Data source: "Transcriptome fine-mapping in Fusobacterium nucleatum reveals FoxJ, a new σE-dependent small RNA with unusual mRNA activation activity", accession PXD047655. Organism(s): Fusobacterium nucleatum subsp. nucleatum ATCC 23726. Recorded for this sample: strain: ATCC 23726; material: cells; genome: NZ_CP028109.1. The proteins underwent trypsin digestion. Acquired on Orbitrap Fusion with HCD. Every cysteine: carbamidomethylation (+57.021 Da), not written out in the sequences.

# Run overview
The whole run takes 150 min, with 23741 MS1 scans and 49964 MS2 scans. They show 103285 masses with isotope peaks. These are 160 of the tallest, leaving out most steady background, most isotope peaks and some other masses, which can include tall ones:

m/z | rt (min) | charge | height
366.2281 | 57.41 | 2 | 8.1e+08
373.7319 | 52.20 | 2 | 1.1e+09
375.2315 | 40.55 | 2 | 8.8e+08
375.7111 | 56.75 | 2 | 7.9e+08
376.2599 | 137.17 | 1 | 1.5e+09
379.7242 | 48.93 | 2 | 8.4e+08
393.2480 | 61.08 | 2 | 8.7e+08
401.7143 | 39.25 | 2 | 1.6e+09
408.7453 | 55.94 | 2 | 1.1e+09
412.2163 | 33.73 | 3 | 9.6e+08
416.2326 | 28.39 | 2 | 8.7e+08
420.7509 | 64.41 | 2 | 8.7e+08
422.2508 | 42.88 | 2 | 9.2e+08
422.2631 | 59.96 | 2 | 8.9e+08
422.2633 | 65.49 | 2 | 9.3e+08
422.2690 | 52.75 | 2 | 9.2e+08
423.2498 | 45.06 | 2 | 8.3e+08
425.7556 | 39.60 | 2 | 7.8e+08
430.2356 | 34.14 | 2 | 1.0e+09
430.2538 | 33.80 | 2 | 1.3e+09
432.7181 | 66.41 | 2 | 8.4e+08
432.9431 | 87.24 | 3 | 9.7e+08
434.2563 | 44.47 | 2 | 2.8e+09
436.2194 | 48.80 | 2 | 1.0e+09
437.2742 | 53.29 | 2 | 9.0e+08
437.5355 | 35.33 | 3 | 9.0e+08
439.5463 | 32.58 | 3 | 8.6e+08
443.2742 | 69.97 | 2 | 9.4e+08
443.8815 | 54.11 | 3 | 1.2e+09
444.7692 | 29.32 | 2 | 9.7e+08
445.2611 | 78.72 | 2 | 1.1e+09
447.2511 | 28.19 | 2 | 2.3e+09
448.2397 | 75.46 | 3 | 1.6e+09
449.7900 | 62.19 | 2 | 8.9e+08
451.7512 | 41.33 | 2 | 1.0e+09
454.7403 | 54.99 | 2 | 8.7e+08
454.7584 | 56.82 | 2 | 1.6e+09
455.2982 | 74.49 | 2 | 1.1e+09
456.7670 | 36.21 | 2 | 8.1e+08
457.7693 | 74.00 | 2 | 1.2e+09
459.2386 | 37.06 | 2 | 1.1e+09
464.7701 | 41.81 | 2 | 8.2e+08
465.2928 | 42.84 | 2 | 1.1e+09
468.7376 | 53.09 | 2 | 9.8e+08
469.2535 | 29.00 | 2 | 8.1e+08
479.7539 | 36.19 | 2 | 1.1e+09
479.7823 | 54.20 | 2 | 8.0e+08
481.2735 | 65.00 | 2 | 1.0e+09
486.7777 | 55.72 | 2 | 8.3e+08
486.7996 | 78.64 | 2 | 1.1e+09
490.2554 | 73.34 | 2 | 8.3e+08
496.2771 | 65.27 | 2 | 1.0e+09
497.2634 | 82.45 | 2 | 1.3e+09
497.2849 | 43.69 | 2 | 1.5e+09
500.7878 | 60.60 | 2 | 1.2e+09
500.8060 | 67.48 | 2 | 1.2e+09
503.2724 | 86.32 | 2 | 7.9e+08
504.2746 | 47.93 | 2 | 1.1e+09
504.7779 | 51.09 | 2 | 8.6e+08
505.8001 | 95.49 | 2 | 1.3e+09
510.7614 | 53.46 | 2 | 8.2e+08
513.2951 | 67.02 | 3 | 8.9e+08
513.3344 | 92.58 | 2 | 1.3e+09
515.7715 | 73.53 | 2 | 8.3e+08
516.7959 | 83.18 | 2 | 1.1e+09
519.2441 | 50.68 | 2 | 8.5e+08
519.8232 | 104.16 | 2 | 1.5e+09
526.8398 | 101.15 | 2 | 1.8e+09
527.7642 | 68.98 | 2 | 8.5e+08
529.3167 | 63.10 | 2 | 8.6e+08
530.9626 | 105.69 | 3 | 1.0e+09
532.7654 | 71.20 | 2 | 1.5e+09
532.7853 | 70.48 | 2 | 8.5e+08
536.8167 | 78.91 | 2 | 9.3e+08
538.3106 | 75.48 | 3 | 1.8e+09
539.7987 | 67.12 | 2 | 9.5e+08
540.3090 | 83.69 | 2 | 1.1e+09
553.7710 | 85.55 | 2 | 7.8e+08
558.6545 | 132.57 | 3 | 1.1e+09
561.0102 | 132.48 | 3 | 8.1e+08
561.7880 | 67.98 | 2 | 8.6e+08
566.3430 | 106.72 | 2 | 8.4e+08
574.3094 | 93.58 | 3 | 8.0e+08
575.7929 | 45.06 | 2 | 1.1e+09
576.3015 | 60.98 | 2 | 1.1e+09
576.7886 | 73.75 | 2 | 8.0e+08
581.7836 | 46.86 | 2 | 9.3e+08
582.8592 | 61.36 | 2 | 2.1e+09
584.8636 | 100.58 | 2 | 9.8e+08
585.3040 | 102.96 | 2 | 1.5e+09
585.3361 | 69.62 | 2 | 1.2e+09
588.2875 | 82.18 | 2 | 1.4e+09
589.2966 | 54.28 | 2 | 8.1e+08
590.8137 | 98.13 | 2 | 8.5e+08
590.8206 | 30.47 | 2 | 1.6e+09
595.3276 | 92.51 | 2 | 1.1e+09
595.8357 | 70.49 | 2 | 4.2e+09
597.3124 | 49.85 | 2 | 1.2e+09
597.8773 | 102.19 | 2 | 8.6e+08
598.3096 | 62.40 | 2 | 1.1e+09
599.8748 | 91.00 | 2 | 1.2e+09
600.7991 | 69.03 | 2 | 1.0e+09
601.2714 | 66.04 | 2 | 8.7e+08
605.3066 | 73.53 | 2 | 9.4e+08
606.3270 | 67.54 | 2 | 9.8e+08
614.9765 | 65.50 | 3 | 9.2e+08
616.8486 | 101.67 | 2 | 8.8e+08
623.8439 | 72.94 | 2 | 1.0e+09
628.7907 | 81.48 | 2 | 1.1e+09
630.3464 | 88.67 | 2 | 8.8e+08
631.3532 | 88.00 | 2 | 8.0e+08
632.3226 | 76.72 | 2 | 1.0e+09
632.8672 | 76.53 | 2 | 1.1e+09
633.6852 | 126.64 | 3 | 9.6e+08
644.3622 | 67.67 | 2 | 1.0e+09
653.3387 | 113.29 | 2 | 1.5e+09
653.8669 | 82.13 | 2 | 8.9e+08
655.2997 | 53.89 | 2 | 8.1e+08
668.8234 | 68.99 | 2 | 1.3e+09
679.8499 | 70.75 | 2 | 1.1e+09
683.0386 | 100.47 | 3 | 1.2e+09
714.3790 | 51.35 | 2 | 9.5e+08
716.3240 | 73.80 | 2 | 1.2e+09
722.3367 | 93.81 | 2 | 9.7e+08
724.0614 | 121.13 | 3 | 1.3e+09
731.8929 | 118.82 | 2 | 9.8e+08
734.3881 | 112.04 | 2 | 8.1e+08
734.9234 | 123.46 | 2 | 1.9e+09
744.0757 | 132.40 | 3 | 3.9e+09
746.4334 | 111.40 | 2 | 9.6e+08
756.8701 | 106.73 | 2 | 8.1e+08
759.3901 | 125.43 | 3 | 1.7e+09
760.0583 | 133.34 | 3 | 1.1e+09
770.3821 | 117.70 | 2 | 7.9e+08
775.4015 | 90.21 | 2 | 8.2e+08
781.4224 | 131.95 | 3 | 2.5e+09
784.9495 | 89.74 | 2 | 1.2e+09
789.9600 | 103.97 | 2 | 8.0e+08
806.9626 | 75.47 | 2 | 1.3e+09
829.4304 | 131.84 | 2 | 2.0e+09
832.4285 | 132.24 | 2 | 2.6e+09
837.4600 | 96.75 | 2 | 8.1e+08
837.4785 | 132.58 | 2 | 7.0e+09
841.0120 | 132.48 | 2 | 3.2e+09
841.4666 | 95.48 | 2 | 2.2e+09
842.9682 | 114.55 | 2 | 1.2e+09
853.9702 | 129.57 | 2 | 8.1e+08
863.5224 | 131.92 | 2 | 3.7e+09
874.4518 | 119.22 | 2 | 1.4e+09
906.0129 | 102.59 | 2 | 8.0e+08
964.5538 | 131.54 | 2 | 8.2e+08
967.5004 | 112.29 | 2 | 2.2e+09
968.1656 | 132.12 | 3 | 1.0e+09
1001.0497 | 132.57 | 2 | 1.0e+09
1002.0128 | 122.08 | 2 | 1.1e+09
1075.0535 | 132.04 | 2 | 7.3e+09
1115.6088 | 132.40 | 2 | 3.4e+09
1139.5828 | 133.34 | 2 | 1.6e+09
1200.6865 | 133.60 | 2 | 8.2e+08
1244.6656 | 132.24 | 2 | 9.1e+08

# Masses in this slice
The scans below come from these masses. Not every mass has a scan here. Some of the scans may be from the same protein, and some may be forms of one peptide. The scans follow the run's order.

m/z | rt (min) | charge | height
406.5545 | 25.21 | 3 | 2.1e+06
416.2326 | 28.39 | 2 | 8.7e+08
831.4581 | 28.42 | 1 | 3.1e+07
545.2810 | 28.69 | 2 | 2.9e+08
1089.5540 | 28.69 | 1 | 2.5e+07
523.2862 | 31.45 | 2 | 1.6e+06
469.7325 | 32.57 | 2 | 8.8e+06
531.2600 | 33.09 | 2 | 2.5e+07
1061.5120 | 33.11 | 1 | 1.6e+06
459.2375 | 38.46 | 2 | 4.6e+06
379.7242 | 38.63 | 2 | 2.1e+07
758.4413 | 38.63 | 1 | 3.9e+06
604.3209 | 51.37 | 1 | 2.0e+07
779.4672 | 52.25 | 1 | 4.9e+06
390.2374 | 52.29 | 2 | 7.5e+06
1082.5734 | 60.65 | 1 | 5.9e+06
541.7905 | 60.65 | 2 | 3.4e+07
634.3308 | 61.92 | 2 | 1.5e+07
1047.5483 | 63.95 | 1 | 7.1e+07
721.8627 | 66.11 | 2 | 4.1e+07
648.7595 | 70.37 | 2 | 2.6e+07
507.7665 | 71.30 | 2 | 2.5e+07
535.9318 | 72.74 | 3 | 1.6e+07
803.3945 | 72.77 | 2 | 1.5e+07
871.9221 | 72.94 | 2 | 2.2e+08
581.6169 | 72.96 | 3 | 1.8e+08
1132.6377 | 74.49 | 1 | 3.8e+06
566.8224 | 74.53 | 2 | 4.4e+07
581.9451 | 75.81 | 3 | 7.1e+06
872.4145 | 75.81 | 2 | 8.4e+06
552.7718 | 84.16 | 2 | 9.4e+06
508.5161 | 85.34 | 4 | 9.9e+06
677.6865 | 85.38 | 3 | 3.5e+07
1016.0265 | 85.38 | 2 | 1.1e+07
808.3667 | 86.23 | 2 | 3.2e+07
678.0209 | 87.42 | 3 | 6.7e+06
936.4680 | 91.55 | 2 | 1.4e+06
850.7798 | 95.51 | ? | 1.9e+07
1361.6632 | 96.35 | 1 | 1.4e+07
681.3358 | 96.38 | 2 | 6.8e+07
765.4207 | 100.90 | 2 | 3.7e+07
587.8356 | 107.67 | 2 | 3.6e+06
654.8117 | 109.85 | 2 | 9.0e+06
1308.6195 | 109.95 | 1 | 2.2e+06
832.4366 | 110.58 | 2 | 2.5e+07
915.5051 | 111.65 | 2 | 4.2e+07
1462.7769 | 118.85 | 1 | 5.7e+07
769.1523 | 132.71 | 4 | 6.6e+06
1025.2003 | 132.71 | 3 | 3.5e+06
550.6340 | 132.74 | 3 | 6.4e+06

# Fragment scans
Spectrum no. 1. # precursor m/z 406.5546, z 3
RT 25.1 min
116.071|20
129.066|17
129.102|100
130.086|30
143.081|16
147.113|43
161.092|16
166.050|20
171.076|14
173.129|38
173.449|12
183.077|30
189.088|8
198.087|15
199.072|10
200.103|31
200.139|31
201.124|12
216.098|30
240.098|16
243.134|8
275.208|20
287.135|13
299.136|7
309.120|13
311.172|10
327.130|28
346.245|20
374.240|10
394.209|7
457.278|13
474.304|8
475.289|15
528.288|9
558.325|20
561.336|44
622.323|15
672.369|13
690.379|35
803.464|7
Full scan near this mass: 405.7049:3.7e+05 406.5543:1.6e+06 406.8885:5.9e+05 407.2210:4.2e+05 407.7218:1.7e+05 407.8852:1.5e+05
Peptide call: AQQSLESQAKK
Certainty: near certain, 99%
Source protein: Outer membrane protein (HMPREF0397_1767, D5REY2)
Fragment ions:
y1-H2O	129.102
y1-NH3	130.086
y1	147.113
b2-NH3	183.077
b2	200.103
y2	275.208
SQA internal	287.135
y3	346.245
y4-NH3	457.278
y4	474.304
y5	561.336
y6-H2O	672.369
y6	690.379
y7	803.464

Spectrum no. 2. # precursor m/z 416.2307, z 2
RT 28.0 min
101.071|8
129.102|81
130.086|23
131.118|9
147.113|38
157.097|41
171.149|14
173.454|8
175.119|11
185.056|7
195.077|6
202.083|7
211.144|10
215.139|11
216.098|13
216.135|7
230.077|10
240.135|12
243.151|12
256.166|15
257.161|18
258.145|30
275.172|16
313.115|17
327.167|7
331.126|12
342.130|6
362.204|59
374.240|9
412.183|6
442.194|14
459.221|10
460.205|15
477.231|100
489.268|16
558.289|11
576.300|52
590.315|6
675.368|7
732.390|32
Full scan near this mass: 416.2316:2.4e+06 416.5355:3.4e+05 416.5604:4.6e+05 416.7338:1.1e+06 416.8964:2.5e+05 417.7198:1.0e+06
Peptide call: VGVVDSQK
Certainty: near certain, 99%
Source protein: Outer membrane protein (HMPREF0397_1767, D5REY2)
Fragment ions:
immonium Q	101.071
a2	129.102
y1-NH3	130.086
y1	147.113
b2	157.097
SQ internal	216.098
b3	256.166
y2-H2O	257.161
y2-NH3	258.145
y2	275.172
DSQ-H2O internal	313.115
DSQ internal	331.126
y3	362.204
y4-H2O	459.221
y4-NH3	460.205
y4	477.231
y5-H2O	558.289
y5	576.300
y6	675.368
y7	732.390

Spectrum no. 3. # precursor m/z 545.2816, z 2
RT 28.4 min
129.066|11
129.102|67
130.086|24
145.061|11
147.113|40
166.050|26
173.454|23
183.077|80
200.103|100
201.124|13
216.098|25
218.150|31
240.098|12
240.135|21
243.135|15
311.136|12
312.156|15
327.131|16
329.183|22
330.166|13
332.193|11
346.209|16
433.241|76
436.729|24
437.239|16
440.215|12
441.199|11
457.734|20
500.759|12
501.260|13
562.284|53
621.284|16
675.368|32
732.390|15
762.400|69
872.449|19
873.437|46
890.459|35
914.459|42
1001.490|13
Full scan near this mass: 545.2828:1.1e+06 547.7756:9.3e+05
Compared with scan 1, the neutral mass is about 128.09 Da lighter. Shared peaks include scan 1's b2 and y1. Shifted by that mass: scan 1's y3 to 218.150 (y2 here), y4 to 346.209 (y3 here), y5 to 433.241 (y4 here), y6 to 562.284 (y5 here), y7 to 675.368 (y6 here).
Peptide call: AQQSLESQAK
Certainty: near certain, 99%
Source protein: Outer membrane protein (HMPREF0397_1767, D5REY2)
Fragment ions:
y1-H2O	129.102
y1-NH3	130.086
y1	147.113
b2-NH3	183.077
b2	200.103
y2-NH3	201.124
QS internal	216.098
y2	218.150
LE internal	243.135
b3-NH3	311.136
SLE-H2O internal	312.156
y3-NH3	329.183
SLE internal	330.166
y3	346.209
y4	433.241
y8-H2O(2+)	436.729
y9-H2O(2+)	500.759
y9-H2O(2+) M+1	501.260
y5	562.284
y6	675.368
y7	762.400
y8-H2O	872.449
y8-NH3	873.437
y8	890.459
y9-NH3	1001.490

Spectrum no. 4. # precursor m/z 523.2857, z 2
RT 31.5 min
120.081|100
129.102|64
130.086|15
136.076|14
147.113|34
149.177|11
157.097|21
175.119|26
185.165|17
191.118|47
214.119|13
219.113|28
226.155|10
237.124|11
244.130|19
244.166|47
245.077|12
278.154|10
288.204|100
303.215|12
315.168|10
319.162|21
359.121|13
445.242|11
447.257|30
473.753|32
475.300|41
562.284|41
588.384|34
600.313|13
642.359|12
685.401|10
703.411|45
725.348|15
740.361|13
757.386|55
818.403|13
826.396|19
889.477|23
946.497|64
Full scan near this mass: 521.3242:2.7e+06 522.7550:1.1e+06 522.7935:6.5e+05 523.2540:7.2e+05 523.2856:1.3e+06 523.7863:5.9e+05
Peptide call: not identified

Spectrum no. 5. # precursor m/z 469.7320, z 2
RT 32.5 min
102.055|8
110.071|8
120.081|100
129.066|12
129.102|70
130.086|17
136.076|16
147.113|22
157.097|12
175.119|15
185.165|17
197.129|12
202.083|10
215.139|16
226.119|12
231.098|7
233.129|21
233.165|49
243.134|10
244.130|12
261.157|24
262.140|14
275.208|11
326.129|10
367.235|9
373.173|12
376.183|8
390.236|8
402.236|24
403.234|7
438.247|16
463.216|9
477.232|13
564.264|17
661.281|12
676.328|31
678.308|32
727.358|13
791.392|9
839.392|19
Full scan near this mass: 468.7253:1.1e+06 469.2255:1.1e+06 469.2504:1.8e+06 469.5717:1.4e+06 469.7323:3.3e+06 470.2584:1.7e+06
Peptide call: FLNSSQDK
Certainty: near certain, 99%
Source protein: Outer membrane protein (HMPREF0397_1767, D5REY2)
Fragment ions:
immonium F	120.081
y1-H2O	129.102
y1-NH3	130.086
y1	147.113
NS internal	202.083
a2	233.165
y2-H2O	244.130
b2	261.157
y2	262.140
y3-NH3	373.173
y4	477.232
y5	564.264
y6-NH3	661.281
y6	678.308
y7	791.392

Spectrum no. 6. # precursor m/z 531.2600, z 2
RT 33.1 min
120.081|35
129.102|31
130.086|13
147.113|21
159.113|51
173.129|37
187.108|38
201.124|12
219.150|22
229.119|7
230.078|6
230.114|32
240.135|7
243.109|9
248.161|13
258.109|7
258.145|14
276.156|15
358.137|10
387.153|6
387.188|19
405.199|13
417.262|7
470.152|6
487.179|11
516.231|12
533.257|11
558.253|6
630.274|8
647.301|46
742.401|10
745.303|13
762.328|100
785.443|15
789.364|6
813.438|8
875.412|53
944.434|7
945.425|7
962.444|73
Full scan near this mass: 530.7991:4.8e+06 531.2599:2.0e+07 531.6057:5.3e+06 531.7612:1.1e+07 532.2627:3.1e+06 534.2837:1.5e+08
Peptide call: VSIDNQEEK
Certainty: near certain, 99%
Source protein: Elongation factor 4 (lepA, Q8RFD1)
Fragment ions:
y1-H2O	129.102
y1-NH3	130.086
y1	147.113
a2	159.113
SI-CO internal	173.129
b2	187.108
SI internal	201.124
ID internal	229.119
DN internal	230.078
QE-CO internal	230.114
NQ internal	243.109
QE internal	258.109
y2-H2O	258.145
y2	276.156
DNQ internal	358.137
QEE internal	387.153
y3-H2O	387.188
y3	405.199
DNQE internal	487.179
y4-NH3	516.231
y4	533.257
y5-NH3	630.274
y5	647.301
y6-NH3	745.303
y6	762.328
y7	875.412
y8-H2O	944.434
y8-NH3	945.425
y8	962.444

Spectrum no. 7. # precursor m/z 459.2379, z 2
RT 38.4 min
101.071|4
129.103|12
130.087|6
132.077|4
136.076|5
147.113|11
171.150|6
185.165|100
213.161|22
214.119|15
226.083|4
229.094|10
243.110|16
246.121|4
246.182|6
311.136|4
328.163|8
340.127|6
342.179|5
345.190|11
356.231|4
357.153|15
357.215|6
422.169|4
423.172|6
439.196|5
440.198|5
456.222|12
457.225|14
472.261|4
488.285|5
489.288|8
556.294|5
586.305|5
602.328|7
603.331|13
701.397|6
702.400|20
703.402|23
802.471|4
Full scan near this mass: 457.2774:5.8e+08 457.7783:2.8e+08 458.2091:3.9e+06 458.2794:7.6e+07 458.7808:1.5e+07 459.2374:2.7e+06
Peptide call: VGGEDITAR
Certainty: toss-up, 60%
Source protein: Outer membrane protein (HMPREF0397_1767, D5REY2), if the peptide is right
Fragment ions:
a2	129.103
b3	214.119

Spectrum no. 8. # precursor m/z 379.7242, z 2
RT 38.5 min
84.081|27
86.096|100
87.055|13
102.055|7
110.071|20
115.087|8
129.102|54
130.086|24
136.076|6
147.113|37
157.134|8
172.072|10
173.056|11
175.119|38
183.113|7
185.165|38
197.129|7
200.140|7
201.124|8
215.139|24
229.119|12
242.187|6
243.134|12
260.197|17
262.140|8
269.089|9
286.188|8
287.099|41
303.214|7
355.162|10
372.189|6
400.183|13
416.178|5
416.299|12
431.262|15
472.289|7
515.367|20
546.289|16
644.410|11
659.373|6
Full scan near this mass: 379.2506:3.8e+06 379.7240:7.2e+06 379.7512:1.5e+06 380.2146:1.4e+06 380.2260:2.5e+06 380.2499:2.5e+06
Peptide call: VLDGNIK
Certainty: very likely, 95%
Source protein: Elongation factor 4 (lepA, Q8RFD1)
Fragment ions:
immonium K-NH3	84.081
immonium L/I	86.096
immonium N	87.055
y1-H2O	129.102
y1-NH3	130.086
y1	147.113
a2	185.165
y2-H2O	242.187
y2	260.197
DGN internal	287.099
LDGN internal	400.183
y4	431.262
y5	546.289
y6	659.373

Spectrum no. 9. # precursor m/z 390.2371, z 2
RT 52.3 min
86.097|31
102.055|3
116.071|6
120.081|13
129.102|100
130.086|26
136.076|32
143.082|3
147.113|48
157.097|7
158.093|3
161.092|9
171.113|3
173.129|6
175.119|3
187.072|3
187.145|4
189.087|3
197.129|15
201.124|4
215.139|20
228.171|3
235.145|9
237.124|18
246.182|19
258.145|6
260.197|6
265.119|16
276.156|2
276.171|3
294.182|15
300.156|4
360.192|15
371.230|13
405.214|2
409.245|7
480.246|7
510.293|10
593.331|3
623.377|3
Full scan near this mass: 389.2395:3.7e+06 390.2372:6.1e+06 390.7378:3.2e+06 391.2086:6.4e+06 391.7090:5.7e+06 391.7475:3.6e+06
Peptide call: GVITYVK
Certainty: near certain, 99%
Source protein: Elongation factor 4 (lepA, Q8RFD1)
Fragment ions:
immonium L/I	86.097
a2	129.102
y1-NH3	130.086
immonium Y	136.076
y1	147.113
b2	157.097
IT-CO internal	187.145
IT-H2O internal	197.129
IT internal	215.139
y2-H2O	228.171
TY-CO internal	237.124
y2	246.182
TY internal	265.119
b4	371.230
y3	409.245
y4	510.293
y5	623.377

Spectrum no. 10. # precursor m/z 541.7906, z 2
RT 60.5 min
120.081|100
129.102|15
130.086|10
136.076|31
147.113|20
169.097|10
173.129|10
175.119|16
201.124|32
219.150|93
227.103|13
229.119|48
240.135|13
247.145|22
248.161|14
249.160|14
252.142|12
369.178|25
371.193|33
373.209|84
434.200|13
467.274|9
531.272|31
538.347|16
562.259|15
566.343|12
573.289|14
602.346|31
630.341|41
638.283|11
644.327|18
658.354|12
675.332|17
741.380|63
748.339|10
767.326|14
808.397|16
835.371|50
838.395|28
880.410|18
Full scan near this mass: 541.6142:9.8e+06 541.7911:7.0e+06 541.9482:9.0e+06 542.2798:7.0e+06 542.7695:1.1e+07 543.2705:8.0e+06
Peptide call: IDLPAAEPEK
Certainty: near certain, 99%
Source protein: Elongation factor 4 (lepA, Q8RFD1)
Fragment ions:
y1-H2O	129.102
y1-NH3	130.086
y1	147.113
a2	201.124
b2	229.119
PAA internal	240.135
PAAE internal	369.178
y7(2+)	371.193
y3	373.209
y5	573.289
y6	644.327
y7	741.380

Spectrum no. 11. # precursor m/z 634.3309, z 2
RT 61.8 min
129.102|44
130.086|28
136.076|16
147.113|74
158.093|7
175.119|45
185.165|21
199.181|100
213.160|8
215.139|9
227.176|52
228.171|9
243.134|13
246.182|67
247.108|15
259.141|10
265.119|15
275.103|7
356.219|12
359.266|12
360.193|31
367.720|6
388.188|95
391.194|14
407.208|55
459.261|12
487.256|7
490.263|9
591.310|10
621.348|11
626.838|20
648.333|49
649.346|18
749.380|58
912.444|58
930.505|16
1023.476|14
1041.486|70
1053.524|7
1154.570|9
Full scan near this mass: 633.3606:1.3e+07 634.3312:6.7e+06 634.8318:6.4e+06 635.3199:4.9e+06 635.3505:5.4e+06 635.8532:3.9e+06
Peptide call: LLEYTGTVSER
Certainty: near certain, 99%
Source protein: Elongation factor 4 (lepA, Q8RFD1)
Fragment ions:
immonium Y	136.076
y1-NH3	158.093
y1	175.119
a2	199.181
LE-CO internal	215.139
b2	227.176
LE internal	243.134
YT-H2O internal	247.108
YT internal	265.119
b3	356.219
y3	391.194
y4	490.263
y5	591.310
y6	648.333
y7	749.380
y8	912.444
y9-H2O	1023.476
y9	1041.486
y10	1154.570

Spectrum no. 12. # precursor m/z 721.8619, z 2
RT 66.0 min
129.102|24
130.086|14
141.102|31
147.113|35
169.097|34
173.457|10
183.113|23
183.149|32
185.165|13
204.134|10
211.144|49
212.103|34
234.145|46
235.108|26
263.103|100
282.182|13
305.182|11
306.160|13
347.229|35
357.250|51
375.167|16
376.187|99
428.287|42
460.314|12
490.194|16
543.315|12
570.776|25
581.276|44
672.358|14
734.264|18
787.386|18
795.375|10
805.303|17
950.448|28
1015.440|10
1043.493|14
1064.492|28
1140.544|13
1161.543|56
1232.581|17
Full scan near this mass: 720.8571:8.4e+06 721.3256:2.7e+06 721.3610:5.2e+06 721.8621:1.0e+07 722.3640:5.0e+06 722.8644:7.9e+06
Peptide call: IPAPNYDEDAPLK
Certainty: near certain, 99%
Source protein: Elongation factor 4 (lepA, Q8RFD1)
Fragment ions:
y1-H2O	129.102
y1-NH3	130.086
PA-CO internal	141.102
y1	147.113
PA internal	169.097
a2	183.149
b2	211.144
PN internal	212.103
b3	282.182
y3	357.250
PNY internal	375.167
y4	428.287
PNYD internal	490.194
y5	543.315
y10(2+)	581.276
y6	672.358
PNYDED internal	734.264
y7	787.386
y8	950.448
b9	1015.440
y9	1064.492
y10	1161.543
y11	1232.581

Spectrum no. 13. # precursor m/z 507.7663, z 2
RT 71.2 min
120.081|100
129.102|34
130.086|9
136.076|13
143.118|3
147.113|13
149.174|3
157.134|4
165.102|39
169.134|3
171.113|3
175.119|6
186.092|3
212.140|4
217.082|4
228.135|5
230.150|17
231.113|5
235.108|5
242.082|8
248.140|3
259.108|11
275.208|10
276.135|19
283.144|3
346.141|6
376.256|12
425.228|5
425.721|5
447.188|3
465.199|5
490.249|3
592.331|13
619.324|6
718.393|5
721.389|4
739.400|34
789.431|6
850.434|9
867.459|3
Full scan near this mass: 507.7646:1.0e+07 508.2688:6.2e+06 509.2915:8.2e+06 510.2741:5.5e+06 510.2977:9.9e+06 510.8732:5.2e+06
Peptide call: FQFSETKK
Certainty: near certain, 99%
Source protein: Outer membrane protein (HMPREF0397_1767, D5REY2)
Fragment ions:
immonium F	120.081
y1-H2O	129.102
y1-NH3	130.086
y1	147.113
TK-H2O internal	212.140
SE internal	217.082
TK internal	230.150
FS internal	235.108
a2	248.140
b2-NH3	259.108
y2	275.208
b2	276.135
y3	376.256
y7-H2O(2+)	425.228
y7-NH3(2+)	425.721
FSET internal	465.199
y5	592.331
y6-H2O	721.389
y6	739.400
y7-NH3	850.434
y7	867.459

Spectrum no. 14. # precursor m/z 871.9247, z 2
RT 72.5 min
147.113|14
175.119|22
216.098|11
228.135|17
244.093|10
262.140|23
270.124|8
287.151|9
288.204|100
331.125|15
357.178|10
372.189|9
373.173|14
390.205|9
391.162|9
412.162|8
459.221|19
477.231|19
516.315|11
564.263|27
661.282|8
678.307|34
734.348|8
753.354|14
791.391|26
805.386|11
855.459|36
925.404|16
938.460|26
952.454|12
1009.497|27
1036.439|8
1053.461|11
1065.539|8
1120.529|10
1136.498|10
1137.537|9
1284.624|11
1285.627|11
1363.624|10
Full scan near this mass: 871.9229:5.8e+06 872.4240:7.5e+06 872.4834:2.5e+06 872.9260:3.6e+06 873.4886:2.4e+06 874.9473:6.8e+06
Relative to scan 5, this peptide measures about 804.39 Da heavier. Recurring here: that scan's y1, y2, y4, y5, y6 and y7. Moved by the same mass: scan 5's b2 to 1065.539 (b9 here).
Peptide call: KSQDFQAFLNSSQDK
Certainty: near certain, 99%
Source protein: Outer membrane protein (HMPREF0397_1767, D5REY2)
Fragment ions:
y1	147.113
SQ internal	216.098
LN internal	228.135
QD internal	244.093
y2	262.140
SQD internal	331.125
y3-H2O	372.189
y3-NH3	373.173
QDF internal	391.162
b4	459.221
y4	477.231
y5	564.263
y6-NH3	661.282
y6	678.307
b6	734.348
y7	791.391
b7	805.386
y8	938.460
b8	952.454
y9	1009.497
b9	1065.539
y10-NH3	1120.529
y11	1284.624
y11 M+1	1285.627

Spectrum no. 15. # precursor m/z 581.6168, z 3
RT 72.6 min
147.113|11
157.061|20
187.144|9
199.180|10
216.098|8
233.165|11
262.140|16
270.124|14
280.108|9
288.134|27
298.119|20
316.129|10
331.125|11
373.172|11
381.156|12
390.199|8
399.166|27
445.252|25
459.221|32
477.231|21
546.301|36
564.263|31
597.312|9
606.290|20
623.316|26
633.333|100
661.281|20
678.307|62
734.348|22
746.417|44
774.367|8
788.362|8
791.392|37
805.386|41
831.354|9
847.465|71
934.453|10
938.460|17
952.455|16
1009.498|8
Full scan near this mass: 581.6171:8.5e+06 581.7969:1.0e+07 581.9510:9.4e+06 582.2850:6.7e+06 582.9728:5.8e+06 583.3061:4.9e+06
Same neutral mass as scan 14, at another charge and at about the same time. Recurring here: scan 14's y1, y2, y4, y5, y6, y7, y8 and y9.
Peptide call: KSQDFQAFLNSSQDK
Certainty: near certain, 99%
Source protein: Outer membrane protein (HMPREF0397_1767, D5REY2)
Fragment ions:
y1	147.113
SQ internal	216.098
y2	262.140
SQD internal	331.125
y3-NH3	373.172
y3	390.199
b4	459.221
y4	477.231
y5	564.263
b5	606.290
y6-NH3	661.281
y6	678.307
b6	734.348
y7-NH3	774.367
b7-NH3	788.362
y7	791.392
b7	805.386
y8	938.460
b8	952.455
y9	1009.498
Probably mixed in: EWTLSTGGVGR, 2+, precursor 581.80. Ions: b2 316.129, y5 445.252, y6 546.301, y7 633.333, y8 746.417, y9 847.465

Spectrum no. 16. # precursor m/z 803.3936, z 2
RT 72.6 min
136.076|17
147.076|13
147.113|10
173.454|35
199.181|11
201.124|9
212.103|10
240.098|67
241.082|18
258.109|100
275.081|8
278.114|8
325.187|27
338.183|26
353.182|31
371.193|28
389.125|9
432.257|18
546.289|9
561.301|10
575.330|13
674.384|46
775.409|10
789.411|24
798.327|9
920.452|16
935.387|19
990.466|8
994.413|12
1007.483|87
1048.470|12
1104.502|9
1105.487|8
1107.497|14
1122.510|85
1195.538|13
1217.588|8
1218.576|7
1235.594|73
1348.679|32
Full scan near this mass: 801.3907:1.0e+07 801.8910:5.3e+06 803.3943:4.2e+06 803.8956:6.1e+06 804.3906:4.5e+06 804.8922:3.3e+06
Peptide call: EQILDSMDLEREK
Certainty: near certain, 99%
Source protein: Elongation factor 4 (lepA, Q8RFD1)
Fragment ions:
y1	147.113
b2-H2O	240.098
b2-NH3	241.082
b2	258.109
b3-H2O	353.182
b3	371.193
y3	432.257
y4	561.301
y5	674.384
y6	789.411
y7	920.452
y8-NH3	990.466
y8	1007.483
y9-H2O	1104.502
y9-NH3	1105.487
y9	1122.510
y10-H2O	1217.588
y10-NH3	1218.576
y10	1235.594
y11	1348.679

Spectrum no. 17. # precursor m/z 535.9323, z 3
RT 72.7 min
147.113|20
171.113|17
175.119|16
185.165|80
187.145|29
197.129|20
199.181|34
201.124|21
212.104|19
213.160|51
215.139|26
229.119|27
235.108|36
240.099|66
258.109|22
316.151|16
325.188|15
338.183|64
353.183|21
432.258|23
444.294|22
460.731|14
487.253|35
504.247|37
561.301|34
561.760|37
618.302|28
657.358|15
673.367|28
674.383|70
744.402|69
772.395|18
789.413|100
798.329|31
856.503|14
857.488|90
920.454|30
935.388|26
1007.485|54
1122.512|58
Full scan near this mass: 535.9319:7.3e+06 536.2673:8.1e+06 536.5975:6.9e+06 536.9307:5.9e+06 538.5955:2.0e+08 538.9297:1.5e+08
The same neutral mass as scan 16, in a different charge state and at about the same time. The peaks in common include scan 16's y1, y3, y4, y5, y6, y7, y8 and y9.
Peptide call: EQILDSMDLEREK
Certainty: near certain, 99%
Source protein: Elongation factor 4 (lepA, Q8RFD1)
Fragment ions:
y1	147.113
LD-CO internal	201.124
LD internal	229.119
b2-H2O	240.099
b2	258.109
LDS internal	316.151
b3-H2O	353.183
y3	432.258
y7(2+)	460.731
y8(2+)	504.247
y4	561.301
y9(2+)	561.760
y10(2+)	618.302
y5-NH3	657.358
y5	674.383
y6	789.413
y7	920.454
y8	1007.485
y9	1122.512

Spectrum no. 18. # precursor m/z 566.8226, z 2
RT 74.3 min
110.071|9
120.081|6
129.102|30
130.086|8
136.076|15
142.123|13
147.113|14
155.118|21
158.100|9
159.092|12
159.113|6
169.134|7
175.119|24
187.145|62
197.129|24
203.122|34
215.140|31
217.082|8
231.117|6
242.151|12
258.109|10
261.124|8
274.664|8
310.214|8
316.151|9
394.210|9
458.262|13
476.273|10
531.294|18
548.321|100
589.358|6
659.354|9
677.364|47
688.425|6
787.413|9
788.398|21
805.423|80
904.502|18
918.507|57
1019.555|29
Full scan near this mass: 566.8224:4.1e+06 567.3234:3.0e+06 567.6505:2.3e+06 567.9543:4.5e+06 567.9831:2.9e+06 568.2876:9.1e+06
Peptide call: ITIQEPYIR
Certainty: near certain, 99%
Source protein: Elongation factor 4 (lepA, Q8RFD1)
Fragment ions:
immonium Y	136.076
y1	175.119
a2	187.145
b2-H2O	197.129
b2	215.140
IQ internal	242.151
QE internal	258.109
PY internal	261.124
y4(2+)	274.664
b3-H2O	310.214
y6-H2O(2+)	394.210
y4-NH3	531.294
y4	548.321
y5-H2O	659.354
y5	677.364
y6-H2O	787.413
y6-NH3	788.398
y6	805.423
y7	918.507
y8	1019.555
Probably mixed in: VMSEVISEIK, 2+, precursor 567.81. Ions: y1 147.113, b2 231.117, y4 476.273, y5 589.358, y6 688.425, y8 904.502

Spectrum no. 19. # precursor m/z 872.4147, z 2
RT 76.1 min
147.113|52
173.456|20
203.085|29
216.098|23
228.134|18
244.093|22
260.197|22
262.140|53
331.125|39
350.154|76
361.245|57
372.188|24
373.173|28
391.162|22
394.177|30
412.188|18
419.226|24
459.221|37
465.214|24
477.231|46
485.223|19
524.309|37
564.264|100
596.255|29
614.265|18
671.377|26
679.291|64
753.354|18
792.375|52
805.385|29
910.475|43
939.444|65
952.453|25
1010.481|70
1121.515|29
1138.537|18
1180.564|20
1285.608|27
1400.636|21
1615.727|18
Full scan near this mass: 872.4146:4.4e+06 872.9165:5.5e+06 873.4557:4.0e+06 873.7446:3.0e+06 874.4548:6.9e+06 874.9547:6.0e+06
Against scan 14, the neutral mass is about 0.98 Da heavier. Shared peaks include that scan's b4, b7, b8, y1, y2, y4 and y5. Moved by the same mass: scan 14's y6 to 679.291, y7 to 792.375, y8 to 939.444, y9 to 1010.481, y11 to 1285.608.
Peptide call: KSQDFQAFLN[Deamidated]SSQDK
Certainty: near certain, 99%
Source protein: Outer membrane protein (HMPREF0397_1767, D5REY2)
Fragment ions:
y1	147.113
SQ internal	216.098
QD internal	244.093
y2	262.140
SQD internal	331.125
y3-H2O	372.188
y3-NH3	373.173
QDF internal	391.162
b4	459.221
y4	477.231
y5	564.264
y6	679.291
y7	792.375
b7	805.385
y8	939.444
b8	952.453
y9	1010.481
y10-NH3	1121.515
y10	1138.537
b10	1180.564
y11	1285.608
y12	1400.636
y14	1615.727

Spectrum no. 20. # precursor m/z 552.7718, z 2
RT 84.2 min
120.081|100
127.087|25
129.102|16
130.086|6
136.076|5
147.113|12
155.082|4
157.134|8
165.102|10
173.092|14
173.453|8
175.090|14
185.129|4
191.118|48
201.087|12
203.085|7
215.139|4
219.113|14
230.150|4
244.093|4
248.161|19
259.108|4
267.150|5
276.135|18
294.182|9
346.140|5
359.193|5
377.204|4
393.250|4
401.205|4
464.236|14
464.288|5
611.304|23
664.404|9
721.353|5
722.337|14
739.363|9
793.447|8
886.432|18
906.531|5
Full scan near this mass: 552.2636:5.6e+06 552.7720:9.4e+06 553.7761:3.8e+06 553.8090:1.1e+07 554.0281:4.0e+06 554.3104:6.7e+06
Peptide call: AFFQFSETK
Certainty: near certain, 99%
Source protein: Outer membrane protein (HMPREF0397_1767, D5REY2)
Fragment ions:
immonium F	120.081
y1-H2O	129.102
y1-NH3	130.086
y1	147.113
a2	191.118
b2	219.113
y2-H2O	230.150
y2	248.161
FQ internal	276.135
y3-H2O	359.193
y3	377.204
y4	464.236
y5	611.304
y6-H2O	721.353
y6-NH3	722.337
y6	739.363
y7	886.432

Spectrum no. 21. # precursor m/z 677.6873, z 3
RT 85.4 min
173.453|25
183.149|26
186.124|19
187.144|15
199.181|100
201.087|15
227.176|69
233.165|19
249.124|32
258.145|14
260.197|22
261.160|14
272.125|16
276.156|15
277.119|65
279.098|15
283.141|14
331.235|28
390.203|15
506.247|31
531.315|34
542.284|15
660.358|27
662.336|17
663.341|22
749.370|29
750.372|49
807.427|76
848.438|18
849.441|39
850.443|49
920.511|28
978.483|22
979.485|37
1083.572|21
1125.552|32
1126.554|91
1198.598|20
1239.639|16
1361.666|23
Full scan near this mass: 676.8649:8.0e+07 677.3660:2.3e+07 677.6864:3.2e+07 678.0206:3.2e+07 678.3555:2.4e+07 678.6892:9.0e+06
Peptide call: KVAADGKYDYIFEAEALK
Certainty: near certain, 99%
Source protein: Outer membrane protein (HMPREF0397_1767, D5REY2)
Fragment ions:
y2	260.197
AEA internal	272.125
y3	331.235
IFE internal	390.203
y5	531.315
y6	660.358
y7	807.427
y8	920.511
y9	1083.572
y10	1198.598
y11	1361.666

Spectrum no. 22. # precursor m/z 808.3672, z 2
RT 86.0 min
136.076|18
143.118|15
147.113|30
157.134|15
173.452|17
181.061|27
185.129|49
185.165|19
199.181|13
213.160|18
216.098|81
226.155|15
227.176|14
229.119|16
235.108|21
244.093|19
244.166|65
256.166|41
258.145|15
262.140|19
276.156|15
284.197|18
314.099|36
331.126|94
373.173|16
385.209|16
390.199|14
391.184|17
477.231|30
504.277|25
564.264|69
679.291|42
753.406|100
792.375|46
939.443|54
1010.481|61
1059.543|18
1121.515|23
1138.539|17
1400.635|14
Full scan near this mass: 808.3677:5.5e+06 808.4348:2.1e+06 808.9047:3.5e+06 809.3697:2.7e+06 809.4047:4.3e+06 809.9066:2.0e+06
Compared with scan 19, the neutral mass is about 128.10 Da lighter. The peaks in common include that scan's y4, y5, y6, y7, y8, y9, y10 and y12. Moved by the same mass: scan 19's b4 to 331.126 (b3 here).
Peptide call: SQDFQAFLN[Deamidated]SSQDK
Certainty: near certain, 99%
Source protein: Outer membrane protein (HMPREF0397_1767, D5REY2)
Fragment ions:
y1	147.113
b2	216.098
LN[Deamidated] internal	229.119
QD internal	244.093
y2	262.140
b3-NH3	314.099
b3	331.126
y3-NH3	373.173
y3	390.199
y4	477.231
y5	564.264
y6	679.291
y7	792.375
y8	939.443
y9	1010.481
y10-NH3	1121.515
y10	1138.539
y12	1400.635

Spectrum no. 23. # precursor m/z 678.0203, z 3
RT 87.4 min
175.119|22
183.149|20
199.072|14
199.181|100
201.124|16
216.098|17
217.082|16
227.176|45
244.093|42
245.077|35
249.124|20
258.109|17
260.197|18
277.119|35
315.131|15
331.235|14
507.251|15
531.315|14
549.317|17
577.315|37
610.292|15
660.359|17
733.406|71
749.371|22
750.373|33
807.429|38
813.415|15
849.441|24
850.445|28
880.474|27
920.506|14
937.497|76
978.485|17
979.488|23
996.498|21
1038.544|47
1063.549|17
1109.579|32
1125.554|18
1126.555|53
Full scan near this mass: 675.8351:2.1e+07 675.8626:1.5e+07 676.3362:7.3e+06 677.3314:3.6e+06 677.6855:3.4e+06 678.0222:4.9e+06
Peptide call: KVAADGKYDYIFEAEALK isolated at M+1
Certainty: very likely, 90%
Source protein: Outer membrane protein (HMPREF0397_1767, D5REY2)
Fragment ions:
y2	260.197
y3	331.235
y5	531.315
y6	660.359
y7	807.429
y8	920.506

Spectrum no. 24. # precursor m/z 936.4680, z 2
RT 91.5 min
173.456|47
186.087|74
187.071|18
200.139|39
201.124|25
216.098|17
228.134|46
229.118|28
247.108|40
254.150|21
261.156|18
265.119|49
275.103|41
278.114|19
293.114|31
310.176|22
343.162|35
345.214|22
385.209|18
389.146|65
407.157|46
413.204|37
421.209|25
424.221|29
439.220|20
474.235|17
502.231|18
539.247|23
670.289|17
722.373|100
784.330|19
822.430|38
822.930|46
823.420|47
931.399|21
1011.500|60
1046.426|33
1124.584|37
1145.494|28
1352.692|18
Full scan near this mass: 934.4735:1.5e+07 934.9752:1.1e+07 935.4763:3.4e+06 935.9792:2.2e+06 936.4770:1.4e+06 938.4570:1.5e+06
Peptide call: EYNIDLISTTPSVEYK
Certainty: near certain, 99%
Source protein: Elongation factor 4 (lepA, Q8RFD1)
Fragment ions:
NI-CO internal	200.139
IS internal	201.124
NI internal	228.134
ID internal	229.118
a2	265.119
b2-H2O	275.103
YN internal	278.114
b2	293.114
y2	310.176
NID internal	343.162
TPSV internal	385.209
b3-H2O	389.146
b3	407.157
PSVE internal	413.204
y3-H2O	421.209
y3	439.220
b4-H2O	502.231
y6	722.373
y7	823.420
y9	1011.500
y10	1124.584
y12	1352.692

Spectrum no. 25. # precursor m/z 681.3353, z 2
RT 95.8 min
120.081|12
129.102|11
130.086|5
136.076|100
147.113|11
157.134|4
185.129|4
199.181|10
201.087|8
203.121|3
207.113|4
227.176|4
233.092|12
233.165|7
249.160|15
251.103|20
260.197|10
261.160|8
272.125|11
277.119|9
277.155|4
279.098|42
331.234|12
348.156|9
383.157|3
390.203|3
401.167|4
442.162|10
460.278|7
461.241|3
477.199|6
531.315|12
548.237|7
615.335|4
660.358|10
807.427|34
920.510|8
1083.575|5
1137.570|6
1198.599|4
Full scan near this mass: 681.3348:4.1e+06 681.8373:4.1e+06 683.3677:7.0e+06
Relative to scan 21, the neutral mass is about 669.38 Da lighter. Shared peaks include scan 21's y2, y3, y5, y6, y7, y8, y9 and y10.
Peptide call: YDYIFEAEALK
Certainty: near certain, 99%
Source protein: Outer membrane protein (HMPREF0397_1767, D5REY2)
Fragment ions:
immonium F	120.081
y1-H2O	129.102
y1-NH3	130.086
immonium Y	136.076
y1	147.113
AL-CO internal	157.134
AL internal	185.129
EA internal	201.087
IF-CO internal	233.165
YI-CO internal	249.160
a2	251.103
y2	260.197
IF internal	261.160
AEA internal	272.125
FE internal	277.119
YI internal	277.155
b2	279.098
y3	331.234
FEA internal	348.156
IFE internal	390.203
EAEA internal	401.167
b3	442.162
y4	460.278
IFEA internal	461.241
FEAE internal	477.199
y5	531.315
y6	660.358
y7	807.427
y8	920.510
y9	1083.575
y10	1198.599

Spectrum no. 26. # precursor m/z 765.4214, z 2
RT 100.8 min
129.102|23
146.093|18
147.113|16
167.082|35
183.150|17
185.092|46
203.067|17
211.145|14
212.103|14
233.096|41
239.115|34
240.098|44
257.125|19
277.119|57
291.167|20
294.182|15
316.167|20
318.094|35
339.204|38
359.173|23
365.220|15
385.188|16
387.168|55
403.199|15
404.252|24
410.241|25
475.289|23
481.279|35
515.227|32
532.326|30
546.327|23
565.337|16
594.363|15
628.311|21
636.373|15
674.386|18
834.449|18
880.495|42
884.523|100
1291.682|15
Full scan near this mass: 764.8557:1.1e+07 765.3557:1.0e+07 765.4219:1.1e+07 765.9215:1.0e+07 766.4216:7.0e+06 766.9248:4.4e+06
Peptide call: QQFEIPIQAALGSK
Certainty: near certain, 99%
Source protein: Elongation factor 4 (lepA, Q8RFD1)
Fragment ions:
y1-H2O	129.102
y1	147.113
b2-H2O	239.115
b2-NH3	240.098
b2	257.125
y3	291.167
PIQ internal	339.204
b3-NH3	387.168
y4	404.252
PIQA internal	410.241
y5	475.289
PIQAA internal	481.279
b4-H2O	515.227
y6	546.327
PIQAAL internal	594.363
b5-H2O	628.311
y7	674.386
y9	884.523
Probably mixed in: EMSDDAPFASLAFK, 2+, precursor 764.86. Ions: y2 294.182, y3 365.220, y5 565.337, y6 636.373, y8 880.495

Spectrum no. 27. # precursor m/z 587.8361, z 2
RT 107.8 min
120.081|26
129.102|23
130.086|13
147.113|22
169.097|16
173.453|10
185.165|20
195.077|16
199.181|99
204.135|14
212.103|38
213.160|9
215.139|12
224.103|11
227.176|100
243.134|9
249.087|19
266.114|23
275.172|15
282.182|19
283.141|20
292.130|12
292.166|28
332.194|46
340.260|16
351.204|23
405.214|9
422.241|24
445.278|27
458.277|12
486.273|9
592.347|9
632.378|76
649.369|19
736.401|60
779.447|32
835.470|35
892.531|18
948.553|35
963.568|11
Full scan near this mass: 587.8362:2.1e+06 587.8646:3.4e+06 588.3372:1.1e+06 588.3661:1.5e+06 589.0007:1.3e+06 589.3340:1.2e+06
Peptide call: NPALFPLAGFK
Certainty: near certain, 99%
Source protein: Elongation factor 4 (lepA, Q8RFD1)
Fragment ions:
immonium F	120.081
y1-H2O	129.102
y1-NH3	130.086
y1	147.113
b2-NH3	195.077
b2	212.103
b3-NH3	266.114
PAL internal	282.182
b3	283.141
y3	351.204
y4-NH3	405.214
y4	422.241
PLAGF internal	486.273
y6	632.378
b7-NH3	736.401
y7	779.447
y8	892.531
y9	963.568

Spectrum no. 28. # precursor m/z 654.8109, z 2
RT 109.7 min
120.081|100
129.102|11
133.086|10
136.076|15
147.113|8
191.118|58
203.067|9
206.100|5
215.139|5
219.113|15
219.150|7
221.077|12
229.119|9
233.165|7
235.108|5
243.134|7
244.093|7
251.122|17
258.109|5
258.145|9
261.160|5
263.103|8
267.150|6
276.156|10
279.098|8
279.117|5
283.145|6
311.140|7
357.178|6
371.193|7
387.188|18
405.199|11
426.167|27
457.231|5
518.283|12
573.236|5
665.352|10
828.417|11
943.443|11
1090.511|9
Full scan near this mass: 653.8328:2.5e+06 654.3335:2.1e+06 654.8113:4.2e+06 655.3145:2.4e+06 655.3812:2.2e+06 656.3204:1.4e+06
Peptide call: AFFDYFIEEK
Certainty: near certain, 99%
Source protein: SsrA-binding protein (smpB, Q8RFS8)
Fragment ions:
immonium F	120.081
y1-H2O	129.102
immonium Y	136.076
y1	147.113
a2	191.118
IE-CO internal	215.139
b2	219.113
FI-CO internal	233.165
FD-CO internal	235.108
IE internal	243.134
y2-H2O	258.145
FI internal	261.160
FD internal	263.103
y2	276.156
DY internal	279.098
YF-CO internal	283.145
YF internal	311.140
y3-H2O	387.188
y3	405.199
FDY internal	426.167
y4	518.283
FFDY internal	573.236
y5	665.352
y6	828.417
y7	943.443
y8	1090.511

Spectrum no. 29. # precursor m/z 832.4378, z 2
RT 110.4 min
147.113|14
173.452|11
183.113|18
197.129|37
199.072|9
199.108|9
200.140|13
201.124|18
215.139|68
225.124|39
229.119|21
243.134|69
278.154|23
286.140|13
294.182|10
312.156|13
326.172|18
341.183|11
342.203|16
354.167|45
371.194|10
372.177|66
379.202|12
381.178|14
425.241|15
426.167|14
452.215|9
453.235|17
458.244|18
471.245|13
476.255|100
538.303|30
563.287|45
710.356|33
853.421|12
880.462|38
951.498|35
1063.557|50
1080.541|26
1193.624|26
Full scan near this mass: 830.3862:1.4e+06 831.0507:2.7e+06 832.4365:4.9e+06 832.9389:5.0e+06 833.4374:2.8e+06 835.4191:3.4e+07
Peptide call: ELEVLEAGIFSPTMK
Certainty: near certain, 99%
Source protein: Elongation factor 4 (lepA, Q8RFD1)
Fragment ions:
y1	147.113
PT internal	199.108
EV-CO internal	201.124
a2	215.139
b2-H2O	225.124
EV internal	229.119
b2	243.134
y2	278.154
SPT internal	286.140
LEV internal	342.203
b3-H2O	354.167
LEAG internal	371.194
b3	372.177
y3	379.202
b4-H2O	453.235
y4-H2O	458.244
b4	471.245
y4	476.255
y5	563.287
y6	710.356
y8	880.462
y9	951.498
y10	1080.541
y11	1193.624

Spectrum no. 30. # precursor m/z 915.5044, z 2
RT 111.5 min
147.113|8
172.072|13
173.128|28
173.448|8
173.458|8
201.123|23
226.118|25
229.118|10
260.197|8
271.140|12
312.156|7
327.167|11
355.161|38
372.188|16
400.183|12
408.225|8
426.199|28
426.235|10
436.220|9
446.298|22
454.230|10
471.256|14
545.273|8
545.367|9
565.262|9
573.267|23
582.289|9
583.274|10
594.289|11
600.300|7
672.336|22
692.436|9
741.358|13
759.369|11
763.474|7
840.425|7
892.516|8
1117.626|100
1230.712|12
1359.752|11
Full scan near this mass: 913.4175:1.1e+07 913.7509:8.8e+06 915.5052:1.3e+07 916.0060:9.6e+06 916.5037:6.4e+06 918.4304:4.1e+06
Peptide call: SIGNVEIPQEAFVSVLK
Certainty: near certain, 99%
Source protein: Elongation factor 4 (lepA, Q8RFD1)
Fragment ions:
y1	147.113
GN internal	172.072
a2	173.128
b2	201.123
PQ internal	226.118
VE internal	229.118
y2	260.197
GNV internal	271.140
b4-NH3	355.161
b4	372.188
GNVE internal	400.183
PQEA internal	426.199
y4	446.298
b5-NH3	454.230
b5	471.256
y5	545.367
PQEAF internal	573.267
b6-H2O	582.289
b6-NH3	583.274
b6	600.300
PQEAFV internal	672.336
y6	692.436
y7	763.474
y8	892.516
y10	1117.626
y11	1230.712
y12	1359.752

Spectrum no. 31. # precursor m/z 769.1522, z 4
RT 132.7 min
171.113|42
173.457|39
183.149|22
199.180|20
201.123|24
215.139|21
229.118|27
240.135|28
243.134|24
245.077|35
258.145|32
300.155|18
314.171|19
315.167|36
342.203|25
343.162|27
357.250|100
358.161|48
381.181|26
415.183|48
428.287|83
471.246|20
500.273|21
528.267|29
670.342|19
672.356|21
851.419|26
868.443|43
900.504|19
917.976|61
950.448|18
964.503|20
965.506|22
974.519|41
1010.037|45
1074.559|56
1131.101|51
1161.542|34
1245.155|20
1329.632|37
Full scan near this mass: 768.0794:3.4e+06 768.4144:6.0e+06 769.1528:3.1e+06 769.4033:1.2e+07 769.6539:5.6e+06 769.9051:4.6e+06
Compared with scan 12, this peptide measures about 1630.87 Da heavier. Shared peaks include scan 12's y3, y4, y6, y8 and y10.
Peptide call: N[Deamidated]GIGIEDILEAIVHRIPAPNYDEDAPLK
Certainty: very likely, 90%
Source protein: Elongation factor 4 (lepA, Q8RFD1)
Fragment ions:
GI internal	171.113
DI-CO internal	201.123
IE-CO internal	215.139
DI internal	229.118
IE internal	243.134
ED internal	245.077
a3	258.145
GIE internal	300.155
LEA internal	314.171
a4	315.167
DIL internal	342.203
b4	343.162
y3	357.250
IED internal	358.161
GIED internal	415.183
y4	428.287
IEDI internal	471.246
y6	672.356
y15(2+)	868.443
y16(2+)	917.976
y8	950.448
y17-H2O(2+)	965.506
y17(2+)	974.519
y18(2+)	1010.037
y19(2+)	1074.559
y20(2+)	1131.101
y10	1161.542
y22(2+)	1245.155
y12	1329.632

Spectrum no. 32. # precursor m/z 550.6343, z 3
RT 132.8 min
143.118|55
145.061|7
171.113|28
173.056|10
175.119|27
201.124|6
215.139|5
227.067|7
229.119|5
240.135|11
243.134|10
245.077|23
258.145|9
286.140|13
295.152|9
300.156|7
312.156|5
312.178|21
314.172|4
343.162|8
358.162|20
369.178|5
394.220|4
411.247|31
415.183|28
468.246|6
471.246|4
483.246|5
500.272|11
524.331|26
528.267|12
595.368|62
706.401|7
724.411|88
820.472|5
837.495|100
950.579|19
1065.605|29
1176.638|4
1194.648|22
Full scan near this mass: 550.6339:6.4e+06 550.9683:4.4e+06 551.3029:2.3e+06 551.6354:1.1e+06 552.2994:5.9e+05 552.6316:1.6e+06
Peptide call: N[Deamidated]GIGIEDILEAIVHR
Certainty: very likely, 95%
Source protein: Elongation factor 4 (lepA, Q8RFD1)
Fragment ions:
GI-CO internal	143.118
a2	145.061
GI internal	171.113
b2	173.056
y1	175.119
DI-CO internal	201.124
IE-CO internal	215.139
ED-H2O internal	227.067
DI internal	229.119
IE internal	243.134
ED internal	245.077
a3	258.145
b3	286.140
y2-NH3	295.152
GIE internal	300.156
y2	312.178
LEA internal	314.172
b4	343.162
IED internal	358.162
y3-NH3	394.220
y3	411.247
GIED internal	415.183
IEDI internal	471.246
y4	524.331
y5	595.368
y6-H2O	706.401
y6	724.411
y7-NH3	820.472
y7	837.495
y8	950.579
y9	1065.605
y10-H2O	1176.638
y10	1194.648

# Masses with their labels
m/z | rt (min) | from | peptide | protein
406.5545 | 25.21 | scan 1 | AQQSLESQAKK | Outer membrane protein (D5REY2)
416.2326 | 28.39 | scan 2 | VGVVDSQK | Outer membrane protein (D5REY2)
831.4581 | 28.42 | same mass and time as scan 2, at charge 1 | VGVVDSQK | Outer membrane protein (D5REY2)
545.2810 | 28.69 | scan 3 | AQQSLESQAK | Outer membrane protein (D5REY2)
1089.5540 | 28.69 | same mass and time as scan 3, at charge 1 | AQQSLESQAK | Outer membrane protein (D5REY2)
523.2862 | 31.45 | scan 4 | no label | -
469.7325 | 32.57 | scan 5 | FLNSSQDK | Outer membrane protein (D5REY2)
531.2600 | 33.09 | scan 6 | VSIDNQEEK | lepA
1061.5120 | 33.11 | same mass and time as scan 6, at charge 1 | VSIDNQEEK | lepA
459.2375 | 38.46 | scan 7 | VGGEDITAR (uncertain) | Outer membrane protein (D5REY2), if the peptide is right
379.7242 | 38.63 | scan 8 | VLDGNIK | lepA
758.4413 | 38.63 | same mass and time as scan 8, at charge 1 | VLDGNIK | lepA
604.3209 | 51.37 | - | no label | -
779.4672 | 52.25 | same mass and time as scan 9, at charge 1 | GVITYVK | lepA
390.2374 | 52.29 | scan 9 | GVITYVK | lepA
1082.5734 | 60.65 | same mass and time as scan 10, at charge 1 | IDLPAAEPEK | lepA
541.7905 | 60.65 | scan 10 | IDLPAAEPEK | lepA
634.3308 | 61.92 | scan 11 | LLEYTGTVSER | lepA
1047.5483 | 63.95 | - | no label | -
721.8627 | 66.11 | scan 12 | IPAPNYDEDAPLK | lepA
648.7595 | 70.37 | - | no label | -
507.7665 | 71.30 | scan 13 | FQFSETKK | Outer membrane protein (D5REY2)
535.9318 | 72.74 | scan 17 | EQILDSMDLEREK | lepA
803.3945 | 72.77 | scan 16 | EQILDSMDLEREK | lepA
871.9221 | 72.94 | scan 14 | KSQDFQAFLNSSQDK | Outer membrane protein (D5REY2)
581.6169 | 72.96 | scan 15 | KSQDFQAFLNSSQDK | Outer membrane protein (D5REY2)
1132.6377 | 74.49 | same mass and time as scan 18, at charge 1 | ITIQEPYIR | lepA
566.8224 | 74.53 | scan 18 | ITIQEPYIR | lepA
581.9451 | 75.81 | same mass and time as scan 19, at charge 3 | KSQDFQAFLN[Deamidated]SSQDK | Outer membrane protein (D5REY2)
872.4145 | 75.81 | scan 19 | KSQDFQAFLN[Deamidated]SSQDK | Outer membrane protein (D5REY2)
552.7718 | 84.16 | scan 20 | AFFQFSETK | Outer membrane protein (D5REY2)
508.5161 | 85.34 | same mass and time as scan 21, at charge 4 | KVAADGKYDYIFEAEALK | Outer membrane protein (D5REY2)
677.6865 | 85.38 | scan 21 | KVAADGKYDYIFEAEALK | Outer membrane protein (D5REY2)
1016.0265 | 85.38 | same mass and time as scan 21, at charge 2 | KVAADGKYDYIFEAEALK | Outer membrane protein (D5REY2)
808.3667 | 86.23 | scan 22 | SQDFQAFLN[Deamidated]SSQDK | Outer membrane protein (D5REY2)
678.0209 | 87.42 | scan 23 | KVAADGKYDYIFEAEALK isolated at M+1 | Outer membrane protein (D5REY2)
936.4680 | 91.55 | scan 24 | EYNIDLISTTPSVEYK | lepA
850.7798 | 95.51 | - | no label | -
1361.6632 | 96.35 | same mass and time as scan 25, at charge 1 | YDYIFEAEALK | Outer membrane protein (D5REY2)
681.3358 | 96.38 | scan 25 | YDYIFEAEALK | Outer membrane protein (D5REY2)
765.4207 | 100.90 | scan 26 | QQFEIPIQAALGSK | lepA
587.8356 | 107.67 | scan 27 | NPALFPLAGFK | lepA
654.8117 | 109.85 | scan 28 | AFFDYFIEEK | smpB
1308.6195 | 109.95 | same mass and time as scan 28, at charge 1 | AFFDYFIEEK | smpB
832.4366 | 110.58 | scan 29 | ELEVLEAGIFSPTMK | lepA
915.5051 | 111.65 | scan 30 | SIGNVEIPQEAFVSVLK | lepA
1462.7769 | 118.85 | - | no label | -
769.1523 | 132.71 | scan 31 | N[Deamidated]GIGIEDILEAIVHRIPAPNYDEDAPLK | lepA
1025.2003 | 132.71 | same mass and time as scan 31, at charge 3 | N[Deamidated]GIGIEDILEAIVHRIPAPNYDEDAPLK | lepA
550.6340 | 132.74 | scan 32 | N[Deamidated]GIGIEDILEAIVHR | lepA

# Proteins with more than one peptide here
- Scans 1, 2, 3, 5, 13, 14, 15, 19, 20, 21, 22, 23 and 25: 10 peptides of Outer membrane protein (HMPREF0397_1767, D5REY2). These scans cover residues 21-49, 86-100 and 122-139 of its 157 residues. Scan 7 may belong here too.
- Scans 6, 8, 9, 10, 11, 12, 16, 17, 18, 24, 26, 27, 29, 30, 31 and 32: 15 peptides of Elongation factor 4 (lepA, Q8RFD1). These scans cover residues 30-40, 44-56, 139-148, 171-198, 211-224, 237-251, 285-295, 364-388, 404-412, 530-543 and 585-601 of its 604 residues.